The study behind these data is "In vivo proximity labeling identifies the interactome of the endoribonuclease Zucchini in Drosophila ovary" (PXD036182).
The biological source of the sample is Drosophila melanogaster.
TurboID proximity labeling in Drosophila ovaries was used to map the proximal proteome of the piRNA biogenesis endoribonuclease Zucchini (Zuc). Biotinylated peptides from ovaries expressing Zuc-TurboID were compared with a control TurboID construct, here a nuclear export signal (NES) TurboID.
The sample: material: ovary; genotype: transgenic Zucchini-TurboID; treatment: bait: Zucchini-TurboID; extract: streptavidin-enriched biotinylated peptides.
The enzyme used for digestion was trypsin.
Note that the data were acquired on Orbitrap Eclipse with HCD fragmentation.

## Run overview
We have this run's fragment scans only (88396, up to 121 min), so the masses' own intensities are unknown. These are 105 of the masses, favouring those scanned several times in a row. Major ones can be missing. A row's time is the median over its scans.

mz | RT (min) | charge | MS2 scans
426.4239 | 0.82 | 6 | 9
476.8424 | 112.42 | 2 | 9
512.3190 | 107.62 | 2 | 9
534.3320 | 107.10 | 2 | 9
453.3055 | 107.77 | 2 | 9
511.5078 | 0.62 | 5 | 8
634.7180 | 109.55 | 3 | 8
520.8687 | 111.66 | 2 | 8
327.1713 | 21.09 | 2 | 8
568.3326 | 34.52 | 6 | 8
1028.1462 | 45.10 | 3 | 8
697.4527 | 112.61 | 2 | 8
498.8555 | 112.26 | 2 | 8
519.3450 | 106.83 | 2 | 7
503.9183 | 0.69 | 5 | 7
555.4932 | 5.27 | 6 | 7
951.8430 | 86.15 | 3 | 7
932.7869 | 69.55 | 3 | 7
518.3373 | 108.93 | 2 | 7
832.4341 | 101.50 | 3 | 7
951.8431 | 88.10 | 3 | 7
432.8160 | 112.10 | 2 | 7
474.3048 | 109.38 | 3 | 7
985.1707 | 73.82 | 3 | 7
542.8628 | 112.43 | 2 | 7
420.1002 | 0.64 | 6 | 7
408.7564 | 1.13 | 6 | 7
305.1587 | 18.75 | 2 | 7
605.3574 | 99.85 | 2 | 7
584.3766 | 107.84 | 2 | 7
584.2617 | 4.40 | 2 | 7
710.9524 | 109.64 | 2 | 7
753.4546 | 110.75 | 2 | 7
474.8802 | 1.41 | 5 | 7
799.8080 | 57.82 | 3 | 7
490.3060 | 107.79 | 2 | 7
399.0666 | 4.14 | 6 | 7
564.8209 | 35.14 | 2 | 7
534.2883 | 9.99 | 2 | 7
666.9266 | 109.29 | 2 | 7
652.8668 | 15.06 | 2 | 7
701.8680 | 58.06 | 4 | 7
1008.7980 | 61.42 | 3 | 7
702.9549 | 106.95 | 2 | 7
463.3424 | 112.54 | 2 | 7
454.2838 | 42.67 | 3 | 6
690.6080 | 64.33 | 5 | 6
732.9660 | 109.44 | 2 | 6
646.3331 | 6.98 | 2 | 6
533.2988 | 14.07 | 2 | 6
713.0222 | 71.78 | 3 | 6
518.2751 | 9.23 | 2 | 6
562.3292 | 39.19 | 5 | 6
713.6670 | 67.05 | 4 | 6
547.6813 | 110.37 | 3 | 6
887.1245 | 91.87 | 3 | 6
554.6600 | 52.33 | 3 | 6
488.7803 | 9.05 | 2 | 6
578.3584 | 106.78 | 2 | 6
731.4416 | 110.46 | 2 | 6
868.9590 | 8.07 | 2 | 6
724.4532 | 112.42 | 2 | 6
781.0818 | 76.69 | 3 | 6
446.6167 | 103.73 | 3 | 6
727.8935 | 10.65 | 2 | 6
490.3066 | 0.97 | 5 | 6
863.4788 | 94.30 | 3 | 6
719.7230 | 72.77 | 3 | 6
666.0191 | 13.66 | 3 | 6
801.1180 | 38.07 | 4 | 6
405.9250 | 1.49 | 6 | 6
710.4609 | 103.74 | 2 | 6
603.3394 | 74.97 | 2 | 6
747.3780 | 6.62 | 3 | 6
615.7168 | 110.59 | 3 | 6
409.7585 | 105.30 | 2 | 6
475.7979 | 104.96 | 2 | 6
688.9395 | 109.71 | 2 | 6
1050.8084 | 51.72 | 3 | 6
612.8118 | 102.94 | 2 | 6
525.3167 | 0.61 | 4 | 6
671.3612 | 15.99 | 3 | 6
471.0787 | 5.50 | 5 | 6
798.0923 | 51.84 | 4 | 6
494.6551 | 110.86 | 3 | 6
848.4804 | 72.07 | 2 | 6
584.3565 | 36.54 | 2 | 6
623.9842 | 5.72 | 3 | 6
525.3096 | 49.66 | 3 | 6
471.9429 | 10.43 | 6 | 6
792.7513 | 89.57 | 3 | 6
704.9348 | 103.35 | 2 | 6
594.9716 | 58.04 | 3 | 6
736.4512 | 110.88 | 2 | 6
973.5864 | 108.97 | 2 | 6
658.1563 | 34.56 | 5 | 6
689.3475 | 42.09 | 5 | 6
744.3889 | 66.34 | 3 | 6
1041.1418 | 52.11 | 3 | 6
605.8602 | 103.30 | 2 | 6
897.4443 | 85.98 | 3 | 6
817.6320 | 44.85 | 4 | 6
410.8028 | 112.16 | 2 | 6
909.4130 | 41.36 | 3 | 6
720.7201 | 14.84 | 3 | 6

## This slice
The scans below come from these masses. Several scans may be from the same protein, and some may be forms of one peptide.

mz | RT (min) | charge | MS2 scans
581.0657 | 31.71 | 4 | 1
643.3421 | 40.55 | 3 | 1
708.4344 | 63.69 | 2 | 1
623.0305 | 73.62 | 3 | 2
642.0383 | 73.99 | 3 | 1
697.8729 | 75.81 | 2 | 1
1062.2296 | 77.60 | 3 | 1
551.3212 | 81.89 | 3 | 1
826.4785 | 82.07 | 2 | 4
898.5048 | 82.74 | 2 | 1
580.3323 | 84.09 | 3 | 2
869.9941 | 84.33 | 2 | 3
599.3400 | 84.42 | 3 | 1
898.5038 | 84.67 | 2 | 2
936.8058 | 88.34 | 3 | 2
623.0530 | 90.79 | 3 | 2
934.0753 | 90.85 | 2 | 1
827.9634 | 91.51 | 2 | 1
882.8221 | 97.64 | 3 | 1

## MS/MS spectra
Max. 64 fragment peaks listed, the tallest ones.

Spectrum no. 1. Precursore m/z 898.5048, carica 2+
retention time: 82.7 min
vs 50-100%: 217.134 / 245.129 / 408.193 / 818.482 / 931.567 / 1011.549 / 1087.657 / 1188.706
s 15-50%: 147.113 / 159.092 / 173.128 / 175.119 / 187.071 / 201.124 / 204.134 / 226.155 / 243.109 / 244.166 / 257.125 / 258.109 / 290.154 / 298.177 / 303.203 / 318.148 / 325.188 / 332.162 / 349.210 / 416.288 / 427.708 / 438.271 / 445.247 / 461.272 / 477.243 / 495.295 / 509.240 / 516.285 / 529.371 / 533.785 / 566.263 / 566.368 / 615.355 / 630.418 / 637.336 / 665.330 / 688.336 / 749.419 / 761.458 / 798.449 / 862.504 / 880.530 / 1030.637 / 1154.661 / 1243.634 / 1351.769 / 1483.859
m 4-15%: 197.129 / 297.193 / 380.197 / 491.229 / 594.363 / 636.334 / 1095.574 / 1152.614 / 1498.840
Interpretation: unassigned

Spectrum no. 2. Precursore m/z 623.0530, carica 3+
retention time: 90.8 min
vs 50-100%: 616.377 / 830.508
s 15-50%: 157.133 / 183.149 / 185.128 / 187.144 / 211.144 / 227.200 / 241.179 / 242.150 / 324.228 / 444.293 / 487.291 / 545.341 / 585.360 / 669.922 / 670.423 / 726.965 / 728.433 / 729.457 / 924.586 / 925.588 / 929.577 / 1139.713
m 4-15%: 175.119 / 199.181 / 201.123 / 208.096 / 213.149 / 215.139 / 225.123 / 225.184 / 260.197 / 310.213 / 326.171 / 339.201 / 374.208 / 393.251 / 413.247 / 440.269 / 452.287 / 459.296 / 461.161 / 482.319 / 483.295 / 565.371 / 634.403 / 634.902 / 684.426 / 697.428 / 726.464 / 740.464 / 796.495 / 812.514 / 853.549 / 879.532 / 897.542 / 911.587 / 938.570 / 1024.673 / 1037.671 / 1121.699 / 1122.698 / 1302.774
Interpretation: LQPLIYPLVTIATGVIR
Assignment confidence: confident, 99%
Ion assignments:
157.133  int. IA-CO
175.119  y1
183.149  int. PL-CO
185.128  int. IA
187.144  int. TI-CO
201.123  int. VT
211.144  int. PL
215.139  int. TI
225.123  b2-NH3
242.150  b2
310.213  int. PLV
324.228  int. PLI
339.201  b3
374.208  int. IYP
444.293  y4
452.287  b4
487.291  int. PLIY
545.341  y5
565.371  b5
585.360  y16+++
616.377  y6
697.428  int. PLIYPL
728.433  b6
729.457  y7
830.508  y8
929.577  y9
938.570  b8
1121.699  y11-H2O
1122.698  y11-H2O iso1
1139.713  y11
1302.774  y12

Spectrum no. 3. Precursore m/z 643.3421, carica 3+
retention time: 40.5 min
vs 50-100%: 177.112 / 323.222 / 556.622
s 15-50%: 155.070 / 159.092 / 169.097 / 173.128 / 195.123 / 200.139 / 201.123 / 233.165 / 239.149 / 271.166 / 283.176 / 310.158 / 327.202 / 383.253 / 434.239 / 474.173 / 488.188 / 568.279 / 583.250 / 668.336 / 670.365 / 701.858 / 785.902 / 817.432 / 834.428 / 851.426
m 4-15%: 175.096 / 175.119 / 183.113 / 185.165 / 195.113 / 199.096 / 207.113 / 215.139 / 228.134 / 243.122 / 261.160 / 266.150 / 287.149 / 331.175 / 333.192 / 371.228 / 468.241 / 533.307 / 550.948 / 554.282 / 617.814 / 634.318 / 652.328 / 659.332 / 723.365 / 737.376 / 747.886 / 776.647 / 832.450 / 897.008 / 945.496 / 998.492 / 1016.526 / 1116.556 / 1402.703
Interpretation: FLPPAPTSTAQFHVTWK
Assignment confidence: confident, 99%
Ion assignments:
159.092  imm W
233.165  a2
261.160  b2
266.150  int. PPA
333.192  y2
434.239  y3
533.307  y4
556.622  y15+++
670.365  y5
701.858  y12++
737.376  y13++
747.886  b14++
785.902  y14++
817.432  y6
834.428  y15++
945.496  y7
1016.526  y8
1402.703  y12

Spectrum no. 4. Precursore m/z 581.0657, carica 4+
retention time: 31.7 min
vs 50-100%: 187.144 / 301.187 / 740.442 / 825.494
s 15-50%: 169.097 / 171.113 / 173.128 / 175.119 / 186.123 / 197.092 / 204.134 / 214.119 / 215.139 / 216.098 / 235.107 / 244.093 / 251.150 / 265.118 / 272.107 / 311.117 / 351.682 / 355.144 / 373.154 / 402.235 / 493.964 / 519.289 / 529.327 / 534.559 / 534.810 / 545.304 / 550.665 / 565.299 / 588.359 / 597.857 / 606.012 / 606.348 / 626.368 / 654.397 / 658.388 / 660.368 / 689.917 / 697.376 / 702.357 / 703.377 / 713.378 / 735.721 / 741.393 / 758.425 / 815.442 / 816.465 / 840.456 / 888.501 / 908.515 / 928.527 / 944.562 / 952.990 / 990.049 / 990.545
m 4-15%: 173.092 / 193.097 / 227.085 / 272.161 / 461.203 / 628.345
Interpretation: VNEYGGQRLTFKLLHYTPGK
Assignment confidence: confident, 99%
Ion assignments:
186.123  a2
197.092  b2-NH3
204.134  y2
214.119  b2
301.187  y3
351.682  y6++
402.235  y4
565.299  y5
606.012  y16+++
606.348  y16+++ iso1
660.368  y17+++
702.357  y6
703.377  y18+++
741.393  y19+++
815.442  y7
908.515  y16++
928.527  y8
990.049  y17++
990.545  y17++ iso1

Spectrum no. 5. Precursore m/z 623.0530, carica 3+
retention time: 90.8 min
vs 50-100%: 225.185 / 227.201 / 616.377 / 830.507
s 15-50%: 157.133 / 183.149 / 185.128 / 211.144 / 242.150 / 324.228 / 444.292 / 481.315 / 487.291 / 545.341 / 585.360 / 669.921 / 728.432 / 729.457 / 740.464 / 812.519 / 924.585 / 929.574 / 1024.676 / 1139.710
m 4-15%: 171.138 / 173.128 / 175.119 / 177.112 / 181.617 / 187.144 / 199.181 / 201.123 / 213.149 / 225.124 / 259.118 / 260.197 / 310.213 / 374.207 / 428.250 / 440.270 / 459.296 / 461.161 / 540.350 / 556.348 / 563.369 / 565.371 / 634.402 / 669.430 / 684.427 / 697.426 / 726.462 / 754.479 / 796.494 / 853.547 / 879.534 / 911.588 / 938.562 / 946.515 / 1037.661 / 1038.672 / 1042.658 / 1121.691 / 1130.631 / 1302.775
Same precursor as scan 2 and at about the same time. The peaks in common include that scan's y5, y6, y7, y8, y9, y11, y12 and y16+++.
Interpretation: LQPLIYPLVTIATGVIR
Assignment confidence: confident, 99%
Ion assignments:
175.119  y1
225.124  b2-NH3
242.150  b2
310.213  int. PLV
324.228  int. PLI
374.207  int. IYP
444.292  y4
487.291  int. PLIY
545.341  y5
565.371  b5
585.360  y16+++
616.377  y6
697.426  int. PLIYPL
728.432  b6
729.457  y7
830.507  y8
929.574  y9
938.562  b8
1042.658  y10
1121.691  y11-H2O
1139.710  y11
1302.775  y12

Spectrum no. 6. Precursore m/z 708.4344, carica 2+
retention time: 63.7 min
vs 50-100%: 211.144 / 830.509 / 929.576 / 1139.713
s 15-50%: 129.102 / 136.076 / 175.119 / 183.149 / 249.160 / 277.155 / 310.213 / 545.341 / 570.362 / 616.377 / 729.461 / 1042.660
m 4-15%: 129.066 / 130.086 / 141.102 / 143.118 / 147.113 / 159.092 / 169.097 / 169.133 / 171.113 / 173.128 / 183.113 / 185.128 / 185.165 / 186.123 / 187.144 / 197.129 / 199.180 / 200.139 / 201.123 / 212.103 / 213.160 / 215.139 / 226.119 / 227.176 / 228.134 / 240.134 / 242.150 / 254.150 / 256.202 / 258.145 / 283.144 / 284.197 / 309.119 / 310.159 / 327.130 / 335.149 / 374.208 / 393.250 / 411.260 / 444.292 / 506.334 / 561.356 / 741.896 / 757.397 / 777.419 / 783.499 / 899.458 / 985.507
Against scan 2, the neutral mass is about 451.28 Da lighter. The peaks in common include scan 2's y1, y4, y5, y6, y7, y8, y9 and y11. Shifted by that mass: that scan's b6 to 277.155 (b2 here).
Interpretation: IYPLVTIATGVIR
Assignment confidence: confident, 99%
Ion assignments:
136.076  imm Y
173.128  int. VT-CO
175.119  y1
183.113  int. VT-H2O
183.149  int. PL-CO
185.128  int. IA
185.165  int. LV-CO
187.144  int. TI-CO
197.129  int. TI-H2O
201.123  int. VT
211.144  int. PL
213.160  int. LV
215.139  int. TI
240.134  int. TGV-H2O
249.160  a2
258.145  int. TGV
277.155  b2
310.213  int. PLV
374.208  b3
411.260  int. PLVT
444.292  y4
545.341  y5
561.356  y11-H2O++
570.362  y11++
616.377  y6
729.461  y7
830.509  y8
929.576  y9
1042.660  y10
1139.713  y11

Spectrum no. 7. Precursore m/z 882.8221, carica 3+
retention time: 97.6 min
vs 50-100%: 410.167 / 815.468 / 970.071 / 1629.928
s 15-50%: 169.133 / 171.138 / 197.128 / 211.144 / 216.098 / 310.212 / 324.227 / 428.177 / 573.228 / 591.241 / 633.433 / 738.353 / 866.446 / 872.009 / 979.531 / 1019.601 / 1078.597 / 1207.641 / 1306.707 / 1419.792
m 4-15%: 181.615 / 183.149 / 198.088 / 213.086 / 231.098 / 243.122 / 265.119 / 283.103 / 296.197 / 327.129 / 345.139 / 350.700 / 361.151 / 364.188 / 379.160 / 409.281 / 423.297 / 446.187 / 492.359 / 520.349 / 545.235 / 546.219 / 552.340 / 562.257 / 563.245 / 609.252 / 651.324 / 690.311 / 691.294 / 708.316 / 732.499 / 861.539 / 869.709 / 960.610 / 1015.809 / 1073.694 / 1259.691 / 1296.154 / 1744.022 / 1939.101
Interpretation: ETNTYVPVLPLIVEVLKSNTFNR
Assignment confidence: confident, 99%
Ion assignments:
169.133  int. VP-CO
183.149  int. LP-CO
197.128  int. VP
198.088  int. TN-H2O
211.144  int. LP
213.086  b2-H2O
216.098  int. TN
231.098  b2
265.119  int. TY
296.197  int. VPV
310.212  int. PVL
324.227  int. LPL
327.129  b3-H2O
345.139  b3
361.151  int. NTY-H2O
364.188  int. TYV
379.160  int. NTY
409.281  int. VPVL
423.297  int. VLPL
428.177  b4-H2O
446.187  b4
520.349  int. PVLPL
552.340  int. PLIVE
591.241  b5-H2O
609.252  b5
633.433  int. PVLPLI
651.324  y5
690.311  b6-H2O
691.294  b6-NH3
708.316  b6
738.353  y6
815.468  y14++
866.446  y7
872.009  y15++
970.071  y17++
979.531  y8
1019.601  y18++
1078.597  y9
1207.641  y10
1306.707  y11
1419.792  y12
1629.928  y14

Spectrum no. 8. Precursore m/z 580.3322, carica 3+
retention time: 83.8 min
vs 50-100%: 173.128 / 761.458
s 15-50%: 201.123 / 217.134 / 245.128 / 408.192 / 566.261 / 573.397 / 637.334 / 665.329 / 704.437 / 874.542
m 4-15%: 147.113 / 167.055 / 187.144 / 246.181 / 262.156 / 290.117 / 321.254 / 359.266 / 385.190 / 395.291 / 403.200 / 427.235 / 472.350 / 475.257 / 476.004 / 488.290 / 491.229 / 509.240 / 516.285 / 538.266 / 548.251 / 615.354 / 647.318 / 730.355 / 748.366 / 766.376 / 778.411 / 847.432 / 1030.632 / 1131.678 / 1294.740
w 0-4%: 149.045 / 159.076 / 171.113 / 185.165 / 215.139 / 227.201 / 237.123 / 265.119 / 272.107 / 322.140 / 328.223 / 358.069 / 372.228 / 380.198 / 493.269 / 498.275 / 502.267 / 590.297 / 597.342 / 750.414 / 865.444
Interpretation: SLPFYTGVLGMTLLVK
Assignment confidence: confident, 99%
Ion assignments:
147.113  y1
159.076  int. TG
171.113  int. LG
173.128  a2
187.144  int. TL-CO
201.123  b2
215.139  int. TL
217.134  int. PF-CO
237.123  int. YT-CO
245.128  int. PF
246.181  y2
265.119  int. YT
272.107  int. GMT-H2O
290.117  int. GMT
322.140  int. YTG
328.223  int. TLL
359.266  y3
372.228  y7-H2O++
403.200  int. LGMT
408.192  int. PFY
427.235  b4-H2O
472.350  y4
509.240  int. PFYT
566.261  int. PFYTG
573.397  y5
590.297  b5-H2O
665.329  int. PFYTGV
704.437  y6
748.366  b7-H2O
761.458  y7
766.376  b7
847.432  b8-H2O
865.444  b8
874.542  y8
1030.632  y10
1131.678  y11
1294.740  y12

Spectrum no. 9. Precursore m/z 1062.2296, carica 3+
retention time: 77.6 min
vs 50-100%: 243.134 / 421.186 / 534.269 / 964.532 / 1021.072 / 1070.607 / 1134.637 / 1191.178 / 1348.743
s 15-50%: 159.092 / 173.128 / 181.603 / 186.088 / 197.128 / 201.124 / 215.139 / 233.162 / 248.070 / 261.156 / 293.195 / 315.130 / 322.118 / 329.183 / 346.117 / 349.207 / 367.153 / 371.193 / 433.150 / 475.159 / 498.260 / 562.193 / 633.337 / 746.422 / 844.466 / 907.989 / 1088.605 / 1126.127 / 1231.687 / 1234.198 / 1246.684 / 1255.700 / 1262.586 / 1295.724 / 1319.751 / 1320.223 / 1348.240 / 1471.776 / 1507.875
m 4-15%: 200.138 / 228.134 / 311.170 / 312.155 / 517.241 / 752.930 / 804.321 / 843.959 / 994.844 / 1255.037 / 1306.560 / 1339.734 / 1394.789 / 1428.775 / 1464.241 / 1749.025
Interpretation: LESC[+57.0215]GQELQVLLQEERLAGATLLVLC[+57.0215]NK
Assignment confidence: confident, 99%
Ion assignments:
186.088  int. GQ
200.138  int. QV-CO
215.139  a2
228.134  int. QV
243.134  b2
248.070  int. SC[+57.0215]
261.156  y2
312.155  b3-H2O
315.130  int. GQE
346.117  int. C[+57.0215]GQ
371.193  int. QEL
421.186  y3
433.150  int. SC[+57.0215]GQ
475.159  int. C[+57.0215]GQE
517.241  y4-NH3
534.269  y4
633.337  y5
746.422  y6
804.321  b7
843.959  y15++
844.466  y15++ iso1
907.989  y16++
964.532  y17++
1021.072  y18++
1070.607  y19++
1088.605  y10
1126.127  y20-NH3++
1134.637  y20++
1191.178  y21++
1246.684  y22-H2O++
1255.700  y22++
1339.734  y24-NH3++
1348.240  y24++
1348.743  y24++ iso1
1471.776  y26++

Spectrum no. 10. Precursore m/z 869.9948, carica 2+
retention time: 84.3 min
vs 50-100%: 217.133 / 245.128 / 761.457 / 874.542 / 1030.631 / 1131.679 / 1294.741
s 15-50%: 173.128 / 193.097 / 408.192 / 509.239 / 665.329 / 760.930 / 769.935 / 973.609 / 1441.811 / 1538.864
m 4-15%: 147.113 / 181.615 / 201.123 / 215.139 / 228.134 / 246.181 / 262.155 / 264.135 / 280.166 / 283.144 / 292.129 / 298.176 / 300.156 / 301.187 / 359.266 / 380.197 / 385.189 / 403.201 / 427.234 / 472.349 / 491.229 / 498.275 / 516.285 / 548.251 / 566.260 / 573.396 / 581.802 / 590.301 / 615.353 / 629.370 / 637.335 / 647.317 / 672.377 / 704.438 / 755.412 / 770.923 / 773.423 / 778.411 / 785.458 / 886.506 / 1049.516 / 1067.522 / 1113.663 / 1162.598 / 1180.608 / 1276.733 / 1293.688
Same neutral mass as scan 8, in a different charge state. The peaks in common include that scan's y4, y5, y6, y7, y8, y10, y11 and y12.
Interpretation: SLPFYTGVLGMTLLVK
Assignment confidence: confident, 99%
Ion assignments:
147.113  y1
173.128  a2
201.123  b2
215.139  int. TL
217.133  int. PF-CO
245.128  int. PF
246.181  y2
280.166  b3-H2O
298.176  b3
359.266  y3
403.201  int. LGMT
408.192  int. PFY
427.234  b4-H2O
472.349  y4
509.239  int. PFYT
566.260  int. PFYTG
573.396  y5
590.301  b5-H2O
665.329  int. PFYTGV
704.438  y6
760.930  y14-H2O++
761.457  y7
769.935  y14++
874.542  y8
973.609  y9
1030.631  y10
1113.663  y11-H2O
1131.679  y11
1276.733  y12-H2O
1294.741  y12
1441.811  y13
1538.864  y14

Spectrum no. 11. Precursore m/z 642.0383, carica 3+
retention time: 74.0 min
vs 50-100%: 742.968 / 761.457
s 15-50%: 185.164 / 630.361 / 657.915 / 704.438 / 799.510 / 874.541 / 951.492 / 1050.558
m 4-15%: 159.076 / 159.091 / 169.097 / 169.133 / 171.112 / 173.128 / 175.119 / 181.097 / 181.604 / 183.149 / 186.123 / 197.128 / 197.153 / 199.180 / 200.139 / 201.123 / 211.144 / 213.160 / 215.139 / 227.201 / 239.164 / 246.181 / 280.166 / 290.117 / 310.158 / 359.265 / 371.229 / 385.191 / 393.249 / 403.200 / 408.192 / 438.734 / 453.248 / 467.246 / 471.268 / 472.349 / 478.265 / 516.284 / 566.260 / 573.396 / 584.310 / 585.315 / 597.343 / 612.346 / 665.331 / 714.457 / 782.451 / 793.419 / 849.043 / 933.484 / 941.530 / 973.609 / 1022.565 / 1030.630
Against scan 10, the neutral mass is about 185.12 Da heavier. Shared peaks include that scan's y3, y4, y5, y6, y7, y8, y9 and y10.
Interpretation: [+57.0215]-KSLPFYTGVLGMTLLVK
Assignment confidence: tentative, 55%
Other candidates: K[+57.0215]SLPFYTGVLGMTLLVK (doubtful, 30%)
The site of the modification is ambiguous.
Ion assignments (top candidate):
159.076  int. TG
171.112  int. LG
173.128  int. SL-CO
183.149  int. LP-CO
185.164  int. VL-CO
186.123  b1
197.128  int. TL-H2O
201.123  int. SL
211.144  int. LP
213.160  int. VL
215.139  int. TL
246.181  y2
290.117  int. GMT
359.265  y3
371.229  int. TGVL
403.200  int. LGMT
408.192  int. PFY
438.734  b7-H2O++
467.246  b8-H2O++
472.349  y4
566.260  int. PFYTG
573.396  y5
612.346  b5-H2O
630.361  b5
665.331  int. PFYTGV
704.438  y6
761.457  y7
793.419  b6
874.541  y8
933.484  b8-H2O
951.492  b8
973.609  y9
1022.565  a9
1030.630  y10
1050.558  b9

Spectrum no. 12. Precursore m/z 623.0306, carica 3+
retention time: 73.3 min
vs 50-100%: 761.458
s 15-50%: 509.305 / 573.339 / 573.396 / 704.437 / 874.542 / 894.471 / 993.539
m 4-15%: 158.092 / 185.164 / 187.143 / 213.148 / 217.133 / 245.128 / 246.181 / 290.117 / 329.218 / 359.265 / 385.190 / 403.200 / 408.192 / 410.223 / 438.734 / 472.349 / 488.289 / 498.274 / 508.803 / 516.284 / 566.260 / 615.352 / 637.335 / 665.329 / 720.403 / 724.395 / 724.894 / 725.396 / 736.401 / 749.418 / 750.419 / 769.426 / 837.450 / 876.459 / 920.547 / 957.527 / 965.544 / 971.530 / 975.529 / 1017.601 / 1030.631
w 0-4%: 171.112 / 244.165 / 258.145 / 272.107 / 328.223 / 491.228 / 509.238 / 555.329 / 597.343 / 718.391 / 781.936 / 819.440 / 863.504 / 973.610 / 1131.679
Against scan 10, this peptide measures about 128.09 Da heavier. The peaks in common include that scan's y4, y5, y6, y7, y8, y9, y10 and y11. Moved by the same mass: scan 10's b2 to 329.218 (b3 here).
Interpretation: KSLPFYTGVLGMTLLVK
Assignment confidence: confident, 99%
Ion assignments:
171.112  int. LG
217.133  int. PF-CO
245.128  int. PF
246.181  y2
258.145  int. TGV
272.107  int. GMT-H2O
290.117  int. GMT
328.223  int. TLL
329.218  b3
359.265  y3
403.200  int. LGMT
408.192  int. PFY
410.223  b7-H2O++
438.734  b8-H2O++
472.349  y4
509.238  int. PFYT
555.329  b5-H2O
566.260  int. PFYTG
573.339  b5
573.396  y5
665.329  int. PFYTGV
704.437  y6
718.391  b6-H2O
736.401  b6
761.458  y7
819.440  b7-H2O
837.450  b7
874.542  y8
876.459  b8-H2O
894.471  b8
965.544  a9
973.610  y9
975.529  b9-H2O
993.539  b9
1030.631  y10
1131.679  y11

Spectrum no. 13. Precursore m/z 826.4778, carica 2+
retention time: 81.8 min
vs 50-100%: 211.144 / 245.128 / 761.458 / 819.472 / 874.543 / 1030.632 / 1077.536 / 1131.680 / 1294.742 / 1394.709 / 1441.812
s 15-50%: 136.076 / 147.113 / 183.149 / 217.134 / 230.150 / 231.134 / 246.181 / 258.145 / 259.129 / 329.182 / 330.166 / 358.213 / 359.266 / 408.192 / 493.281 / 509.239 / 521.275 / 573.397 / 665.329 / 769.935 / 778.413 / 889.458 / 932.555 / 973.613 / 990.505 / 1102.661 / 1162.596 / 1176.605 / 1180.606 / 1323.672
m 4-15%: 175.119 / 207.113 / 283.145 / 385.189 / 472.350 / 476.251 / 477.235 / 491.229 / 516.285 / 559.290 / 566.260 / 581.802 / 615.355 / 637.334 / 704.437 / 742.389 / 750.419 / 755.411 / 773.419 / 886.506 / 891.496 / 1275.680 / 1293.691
Compared with scan 8, this peptide measures about 87.03 Da lighter. The peaks in common include scan 8's y4, y5, y6, y7, y8, y10, y11 and y12. Moved by the same mass: that scan's b8 to 778.413 (b7 here).
Interpretation: LPFYTGVLGMTLLVK
Assignment confidence: confident, 99%
Ion assignments:
136.076  imm Y
147.113  y1
183.149  a2
211.144  b2
217.134  int. PF-CO
245.128  int. PF
246.181  y2
258.145  int. TGV
358.213  b3
359.266  y3
408.192  int. PFY
472.350  y4
493.281  a4
509.239  int. PFYT
521.275  b4
566.260  int. PFYTG
573.397  y5
665.329  int. PFYTGV
704.437  y6
750.419  a7
761.458  y7
769.935  y14++
778.413  b7
874.543  y8
891.496  b8
973.613  y9
1030.632  y10
1131.680  y11
1162.596  b11-H2O
1180.606  b11
1275.680  b12-H2O
1293.691  b12
1294.742  y12
1441.812  y13

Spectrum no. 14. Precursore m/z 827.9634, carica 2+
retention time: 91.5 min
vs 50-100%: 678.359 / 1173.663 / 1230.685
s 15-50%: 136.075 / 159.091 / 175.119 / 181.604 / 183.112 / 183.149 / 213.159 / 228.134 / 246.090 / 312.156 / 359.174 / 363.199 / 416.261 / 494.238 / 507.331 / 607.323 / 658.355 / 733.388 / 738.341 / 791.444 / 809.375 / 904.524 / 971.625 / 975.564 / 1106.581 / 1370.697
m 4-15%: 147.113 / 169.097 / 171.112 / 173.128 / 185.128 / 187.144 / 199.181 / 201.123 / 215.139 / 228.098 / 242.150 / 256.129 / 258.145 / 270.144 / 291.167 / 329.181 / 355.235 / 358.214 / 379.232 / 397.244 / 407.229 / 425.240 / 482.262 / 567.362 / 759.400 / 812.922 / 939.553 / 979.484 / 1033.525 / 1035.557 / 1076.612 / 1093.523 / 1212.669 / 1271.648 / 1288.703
Interpretation: [-17.0265]-QVTIGPTALLALMTSR
Assignment confidence: confident, 99%
Ion assignments:
171.112  int. IG
173.128  int. VT-CO
175.119  y1
183.112  a2
185.128  int. AL
187.144  int. TI-CO
201.123  int. VT
215.139  int. TI
256.129  int. GPT
270.144  int. PTA
312.156  b3
363.199  y3
397.244  a4
407.229  b4-H2O
425.240  b4
482.262  b5
494.238  y4
607.323  y5
678.359  y6
733.388  b8-H2O
791.444  y7
904.524  y8
975.564  y9
1076.612  y10
1173.663  y11
1212.669  y12-H2O
1230.685  y12

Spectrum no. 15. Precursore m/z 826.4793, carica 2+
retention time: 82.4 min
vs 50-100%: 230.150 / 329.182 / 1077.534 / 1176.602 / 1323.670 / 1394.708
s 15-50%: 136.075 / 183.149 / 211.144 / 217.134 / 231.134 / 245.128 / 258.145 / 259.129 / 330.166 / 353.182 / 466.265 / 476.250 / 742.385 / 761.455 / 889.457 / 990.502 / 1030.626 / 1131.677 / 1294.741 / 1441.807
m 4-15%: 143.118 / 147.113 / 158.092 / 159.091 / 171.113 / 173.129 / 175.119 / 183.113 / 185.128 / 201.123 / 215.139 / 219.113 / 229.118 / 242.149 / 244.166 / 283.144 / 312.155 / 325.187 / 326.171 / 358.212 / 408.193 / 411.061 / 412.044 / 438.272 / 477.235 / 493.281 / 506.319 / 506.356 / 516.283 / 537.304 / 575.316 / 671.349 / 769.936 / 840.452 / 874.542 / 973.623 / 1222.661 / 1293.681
Same precursor as scan 13. Shared peaks include that scan's y1, y7, y8, y10, y11, y12, y13 and y14++.
Interpretation: LPFYTGVLGMTLLVK
Assignment confidence: confident, 99%
Ion assignments:
136.075  imm Y
147.113  y1
183.149  a2
211.144  b2
358.212  b3
761.455  y7
769.936  y14++
874.542  y8
1030.626  y10
1131.677  y11
1293.681  b12
1294.741  y12
1441.807  y13

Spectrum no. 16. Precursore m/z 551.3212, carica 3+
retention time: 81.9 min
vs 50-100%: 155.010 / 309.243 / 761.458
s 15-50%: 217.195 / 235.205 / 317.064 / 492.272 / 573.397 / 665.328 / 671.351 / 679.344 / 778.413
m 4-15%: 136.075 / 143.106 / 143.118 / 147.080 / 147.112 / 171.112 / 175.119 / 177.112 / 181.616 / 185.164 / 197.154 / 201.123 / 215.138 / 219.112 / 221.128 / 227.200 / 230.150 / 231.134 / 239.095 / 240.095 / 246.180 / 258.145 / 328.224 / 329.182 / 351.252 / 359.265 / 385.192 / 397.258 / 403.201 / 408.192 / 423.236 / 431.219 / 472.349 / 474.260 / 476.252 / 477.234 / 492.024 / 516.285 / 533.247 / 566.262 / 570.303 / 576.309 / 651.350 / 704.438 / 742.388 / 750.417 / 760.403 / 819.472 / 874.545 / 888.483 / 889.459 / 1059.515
Same neutral mass as scan 13, at another charge and at about the same time. The peaks in common include that scan's y1, y2, y3, y4, y5, y6, y7 and y8.
Interpretation: LPFYTGVLGMTLLVK
Assignment confidence: confident, 99%
Ion assignments:
136.075  imm Y
147.112  y1
246.180  y2
258.145  int. TGV
328.224  int. TLL
359.265  y3
403.201  int. LGMT
408.192  int. PFY
472.349  y4
566.262  int. PFYTG
573.397  y5
651.350  a6
665.328  int. PFYTGV
679.344  b6
704.438  y6
750.417  a7
760.403  b7-H2O
761.458  y7
778.413  b7
874.545  y8

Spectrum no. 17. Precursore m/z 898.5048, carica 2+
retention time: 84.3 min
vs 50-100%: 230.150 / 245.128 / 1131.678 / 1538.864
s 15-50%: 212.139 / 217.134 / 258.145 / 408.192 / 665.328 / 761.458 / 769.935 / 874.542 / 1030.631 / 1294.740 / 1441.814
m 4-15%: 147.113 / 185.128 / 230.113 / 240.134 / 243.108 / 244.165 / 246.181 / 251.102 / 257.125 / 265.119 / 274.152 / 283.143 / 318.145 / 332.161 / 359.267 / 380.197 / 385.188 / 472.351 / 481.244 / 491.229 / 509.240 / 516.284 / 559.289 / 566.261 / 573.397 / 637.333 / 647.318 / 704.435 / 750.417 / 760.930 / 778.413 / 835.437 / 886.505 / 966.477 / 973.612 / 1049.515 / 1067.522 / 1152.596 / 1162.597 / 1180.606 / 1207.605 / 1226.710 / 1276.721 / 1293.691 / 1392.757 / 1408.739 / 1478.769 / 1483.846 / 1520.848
Compared with scan 10, this peptide measures about 57.02 Da heavier. Recurring here: scan 10's y8, y9, y10, y11, y12, y13, y14 and y14++. Moved by the same mass: scan 10's b2 to 258.145.
Interpretation: [+57.0215]-SLPFYTGVLGMTLLVK
Assignment confidence: leaning, 65%
Other candidates: something unlisted (doubtful, 35%)
Ion assignments:
147.113  y1
217.134  int. PF-CO
230.150  a2
240.134  b2-H2O
245.128  int. PF
246.181  y2
258.145  b2
265.119  int. YT
359.267  y3
408.192  int. PFY
472.351  y4
509.240  int. PFYT
566.261  int. PFYTG
573.397  y5
637.333  a5
647.318  b5-H2O
665.328  b5
704.435  y6
760.930  y14-H2O++
761.458  y7
769.935  y14++
874.542  y8
973.612  y9
1030.631  y10
1131.678  y11
1276.721  y12-H2O
1294.740  y12
1441.814  y13
1520.848  y14-H2O
1538.864  y14

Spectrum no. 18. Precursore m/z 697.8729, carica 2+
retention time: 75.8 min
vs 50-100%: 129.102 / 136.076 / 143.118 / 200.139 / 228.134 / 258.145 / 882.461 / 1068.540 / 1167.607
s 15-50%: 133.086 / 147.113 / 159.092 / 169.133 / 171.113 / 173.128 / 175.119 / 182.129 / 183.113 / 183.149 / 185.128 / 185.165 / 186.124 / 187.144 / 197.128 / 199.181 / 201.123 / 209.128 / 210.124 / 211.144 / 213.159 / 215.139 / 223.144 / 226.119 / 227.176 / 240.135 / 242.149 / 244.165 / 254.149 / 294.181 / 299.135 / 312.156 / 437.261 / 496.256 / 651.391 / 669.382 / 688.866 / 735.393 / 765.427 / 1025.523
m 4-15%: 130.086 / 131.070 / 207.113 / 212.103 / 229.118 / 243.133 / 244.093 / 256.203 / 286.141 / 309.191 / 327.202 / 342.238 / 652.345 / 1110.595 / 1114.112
Interpretation: QVVWFWQFVR
Assignment confidence: confident, 99%
Ion assignments:
159.092  imm W
175.119  y1
200.139  a2
210.124  b2-H2O
228.134  b2
309.191  b3-H2O
327.202  b3
496.256  b4-NH3
688.866  precursor-H2O++
735.393  y5
882.461  y6
1068.540  y7
1167.607  y8

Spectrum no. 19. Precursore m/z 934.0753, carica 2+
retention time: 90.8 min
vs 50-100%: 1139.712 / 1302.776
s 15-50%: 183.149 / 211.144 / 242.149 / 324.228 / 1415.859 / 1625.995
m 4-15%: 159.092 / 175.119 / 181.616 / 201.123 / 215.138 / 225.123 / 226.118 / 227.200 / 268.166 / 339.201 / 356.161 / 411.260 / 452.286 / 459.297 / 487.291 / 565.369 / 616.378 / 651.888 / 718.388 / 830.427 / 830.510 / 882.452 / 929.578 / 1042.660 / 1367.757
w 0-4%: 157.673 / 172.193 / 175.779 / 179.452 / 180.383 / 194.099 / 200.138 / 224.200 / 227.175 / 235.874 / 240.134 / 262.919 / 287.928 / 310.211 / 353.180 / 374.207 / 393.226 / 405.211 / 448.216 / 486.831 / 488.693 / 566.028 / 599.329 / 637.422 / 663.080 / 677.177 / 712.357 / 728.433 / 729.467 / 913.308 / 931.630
The same neutral mass as scan 2, at another charge and at about the same time. The peaks in common include that scan's b6, y1, y6, y7, y8, y9, y11 and y12.
Interpretation: LQPLIYPLVTIATGVIR
Assignment confidence: confident, 99%
Ion assignments:
175.119  y1
183.149  int. PL-CO
201.123  int. VT
211.144  int. PL
215.138  int. TI
225.123  b2-NH3
226.118  int. QP
227.175  int. LI
242.149  b2
310.211  int. PLV
324.228  int. PLI
339.201  b3
374.207  int. IYP
411.260  int. PLVT
452.286  b4
487.291  int. PLIY
565.369  b5
616.378  y6
651.888  y12++
728.433  b6
729.467  y7
830.510  y8
929.578  y9
1042.660  y10
1139.712  y11
1302.776  y12
1415.859  y13
1625.995  y15

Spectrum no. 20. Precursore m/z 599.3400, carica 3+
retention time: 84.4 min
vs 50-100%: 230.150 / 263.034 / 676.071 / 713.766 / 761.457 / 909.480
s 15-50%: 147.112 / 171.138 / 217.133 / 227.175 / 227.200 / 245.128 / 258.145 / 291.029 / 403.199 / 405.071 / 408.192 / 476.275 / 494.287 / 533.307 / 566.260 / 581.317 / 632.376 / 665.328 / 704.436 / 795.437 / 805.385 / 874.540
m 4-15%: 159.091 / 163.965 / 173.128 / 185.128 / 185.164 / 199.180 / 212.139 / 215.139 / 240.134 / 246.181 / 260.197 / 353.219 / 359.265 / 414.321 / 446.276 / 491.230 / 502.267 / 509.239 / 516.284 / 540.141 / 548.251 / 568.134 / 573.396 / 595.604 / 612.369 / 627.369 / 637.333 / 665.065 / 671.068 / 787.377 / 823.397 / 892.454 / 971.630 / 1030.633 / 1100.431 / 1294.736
Against scan 10, the neutral mass is about 57.02 Da heavier. The peaks in common include that scan's y2, y3, y5, y6, y7, y8, y10 and y12. Shifted by that mass: that scan's b2 to 258.145.
Interpretation: [+57.0215]-SLPFYTGVLGMTLLVK
Assignment confidence: leaning, 70%
Other candidates: something unlisted (doubtful, 30%)
Ion assignments:
147.112  y1
230.150  a2
240.134  b2-H2O
246.181  y2
258.145  b2
359.265  y3
403.199  int. LGMT
408.192  int. PFY
502.267  b4
509.239  int. PFYT
566.260  int. PFYTG
573.396  y5
637.333  a5
665.328  b5
704.436  y6
761.457  y7
805.385  b7-H2O
823.397  b7
874.540  y8
1030.633  y10
1294.736  y12

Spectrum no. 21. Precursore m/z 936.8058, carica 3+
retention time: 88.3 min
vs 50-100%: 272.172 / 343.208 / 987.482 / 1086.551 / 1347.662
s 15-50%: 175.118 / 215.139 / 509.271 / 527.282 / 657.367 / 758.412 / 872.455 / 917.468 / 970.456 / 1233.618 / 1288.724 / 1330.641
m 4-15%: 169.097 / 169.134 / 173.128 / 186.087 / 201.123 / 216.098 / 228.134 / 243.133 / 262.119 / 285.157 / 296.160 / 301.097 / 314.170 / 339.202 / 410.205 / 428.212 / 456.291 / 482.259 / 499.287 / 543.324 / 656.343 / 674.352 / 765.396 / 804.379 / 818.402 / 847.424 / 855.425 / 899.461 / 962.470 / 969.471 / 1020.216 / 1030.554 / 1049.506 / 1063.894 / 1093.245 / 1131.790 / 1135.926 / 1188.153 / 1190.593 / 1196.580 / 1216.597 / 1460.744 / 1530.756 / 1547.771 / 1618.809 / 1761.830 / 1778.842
Interpretation: ELANVFSGVLC[+57.0215]ASLNFVDNTNSIAPR
Assignment confidence: confident, 99%
Ion assignments:
169.097  int. AP
173.128  int. SL-CO
175.118  y1
186.087  int. AN
201.123  int. SL
215.139  a2
216.098  int. NT
228.134  int. LN
243.133  b2
262.119  int. NF
272.172  y2
285.157  int. ANV
296.160  b3-H2O
314.170  b3
343.208  y3
410.205  b4-H2O
428.212  b4
456.291  y4
499.287  a5
509.271  b5-H2O
527.282  b5
543.324  y5
656.343  b6-H2O
657.367  y6
674.352  b6
758.412  y7
818.402  b8
855.425  y8-NH3
872.455  y8
899.461  b9-H2O
917.468  b9
969.471  y9-H2O
970.456  y9-NH3
987.482  y9
1030.554  b10
1086.551  y10
1190.593  b11
1216.597  y11-NH3
1233.618  y11
1330.641  b13-H2O
1347.662  y12
1460.744  y13
1530.756  y14-NH3
1547.771  y14
1618.809  y15
1761.830  y16-NH3
1778.842  y16

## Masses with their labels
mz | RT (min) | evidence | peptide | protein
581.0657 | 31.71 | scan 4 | VNEYGGQRLTFKLLHYTPGK | PIG-T
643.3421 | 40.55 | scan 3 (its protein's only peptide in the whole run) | FLPPAPTSTAQFHVTWK | spag (rests on one peptide)
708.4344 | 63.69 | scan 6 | IYPLVTIATGVIR | Noc2
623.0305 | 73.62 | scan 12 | KSLPFYTGVLGMTLLVK | Glo1
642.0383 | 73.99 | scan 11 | [+57.0215]-KSLPFYTGVLGMTLLVK (site uncertain) | Glo1
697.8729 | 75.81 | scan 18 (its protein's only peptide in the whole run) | QVVWFWQFVR | Su(dx) (rests on one peptide)
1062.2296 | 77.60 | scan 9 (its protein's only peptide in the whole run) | LESC[+57.0215]GQELQVLLQEERLAGATLLVLC[+57.0215]NK | Arl2 (rests on one peptide)
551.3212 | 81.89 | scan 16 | LPFYTGVLGMTLLVK | Glo1
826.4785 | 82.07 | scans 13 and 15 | LPFYTGVLGMTLLVK | Glo1
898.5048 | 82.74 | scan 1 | not assigned | -
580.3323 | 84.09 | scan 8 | SLPFYTGVLGMTLLVK | Glo1
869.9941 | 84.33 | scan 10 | SLPFYTGVLGMTLLVK | Glo1
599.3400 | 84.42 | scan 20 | [+57.0215]-SLPFYTGVLGMTLLVK (uncertain) | Glo1, if the peptide is right
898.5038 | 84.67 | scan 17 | [+57.0215]-SLPFYTGVLGMTLLVK (uncertain) | Glo1, if the peptide is right
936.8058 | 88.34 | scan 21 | ELANVFSGVLC[+57.0215]ASLNFVDNTNSIAPR | PIG-T
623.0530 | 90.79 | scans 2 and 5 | LQPLIYPLVTIATGVIR | Noc2
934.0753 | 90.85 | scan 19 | LQPLIYPLVTIATGVIR | Noc2
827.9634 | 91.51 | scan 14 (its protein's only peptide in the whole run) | [-17.0265]-QVTIGPTALLALMTSR | LD07878p (Q7K155) (rests on one peptide)
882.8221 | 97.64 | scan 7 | ETNTYVPVLPLIVEVLKSNTFNR | Noc2

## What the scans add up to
- Scans 2, 5, 6, 7 and 19: 3 peptides of Nucleolar complex protein 2 (Noc2, Q9VIF0). These scans cover residues 445-461 and 485-507 of its 766 residues.
- Scans 4 and 21: 2 peptides of Phosphatidylinositol glycan anchor biosynthesis class T (PIG-T, Q9W3G0). These scans cover residues 128-153 and 407-426 of its 633 residues.
- Scans 8, 10, 11, 12, 13, 15 and 16: 3 peptides of Lactoylglutathione lyase (Glo1, A1Z6X6). These scans cover residues 40-56 of its 176 residues. Scans 17 and 20 may belong here too.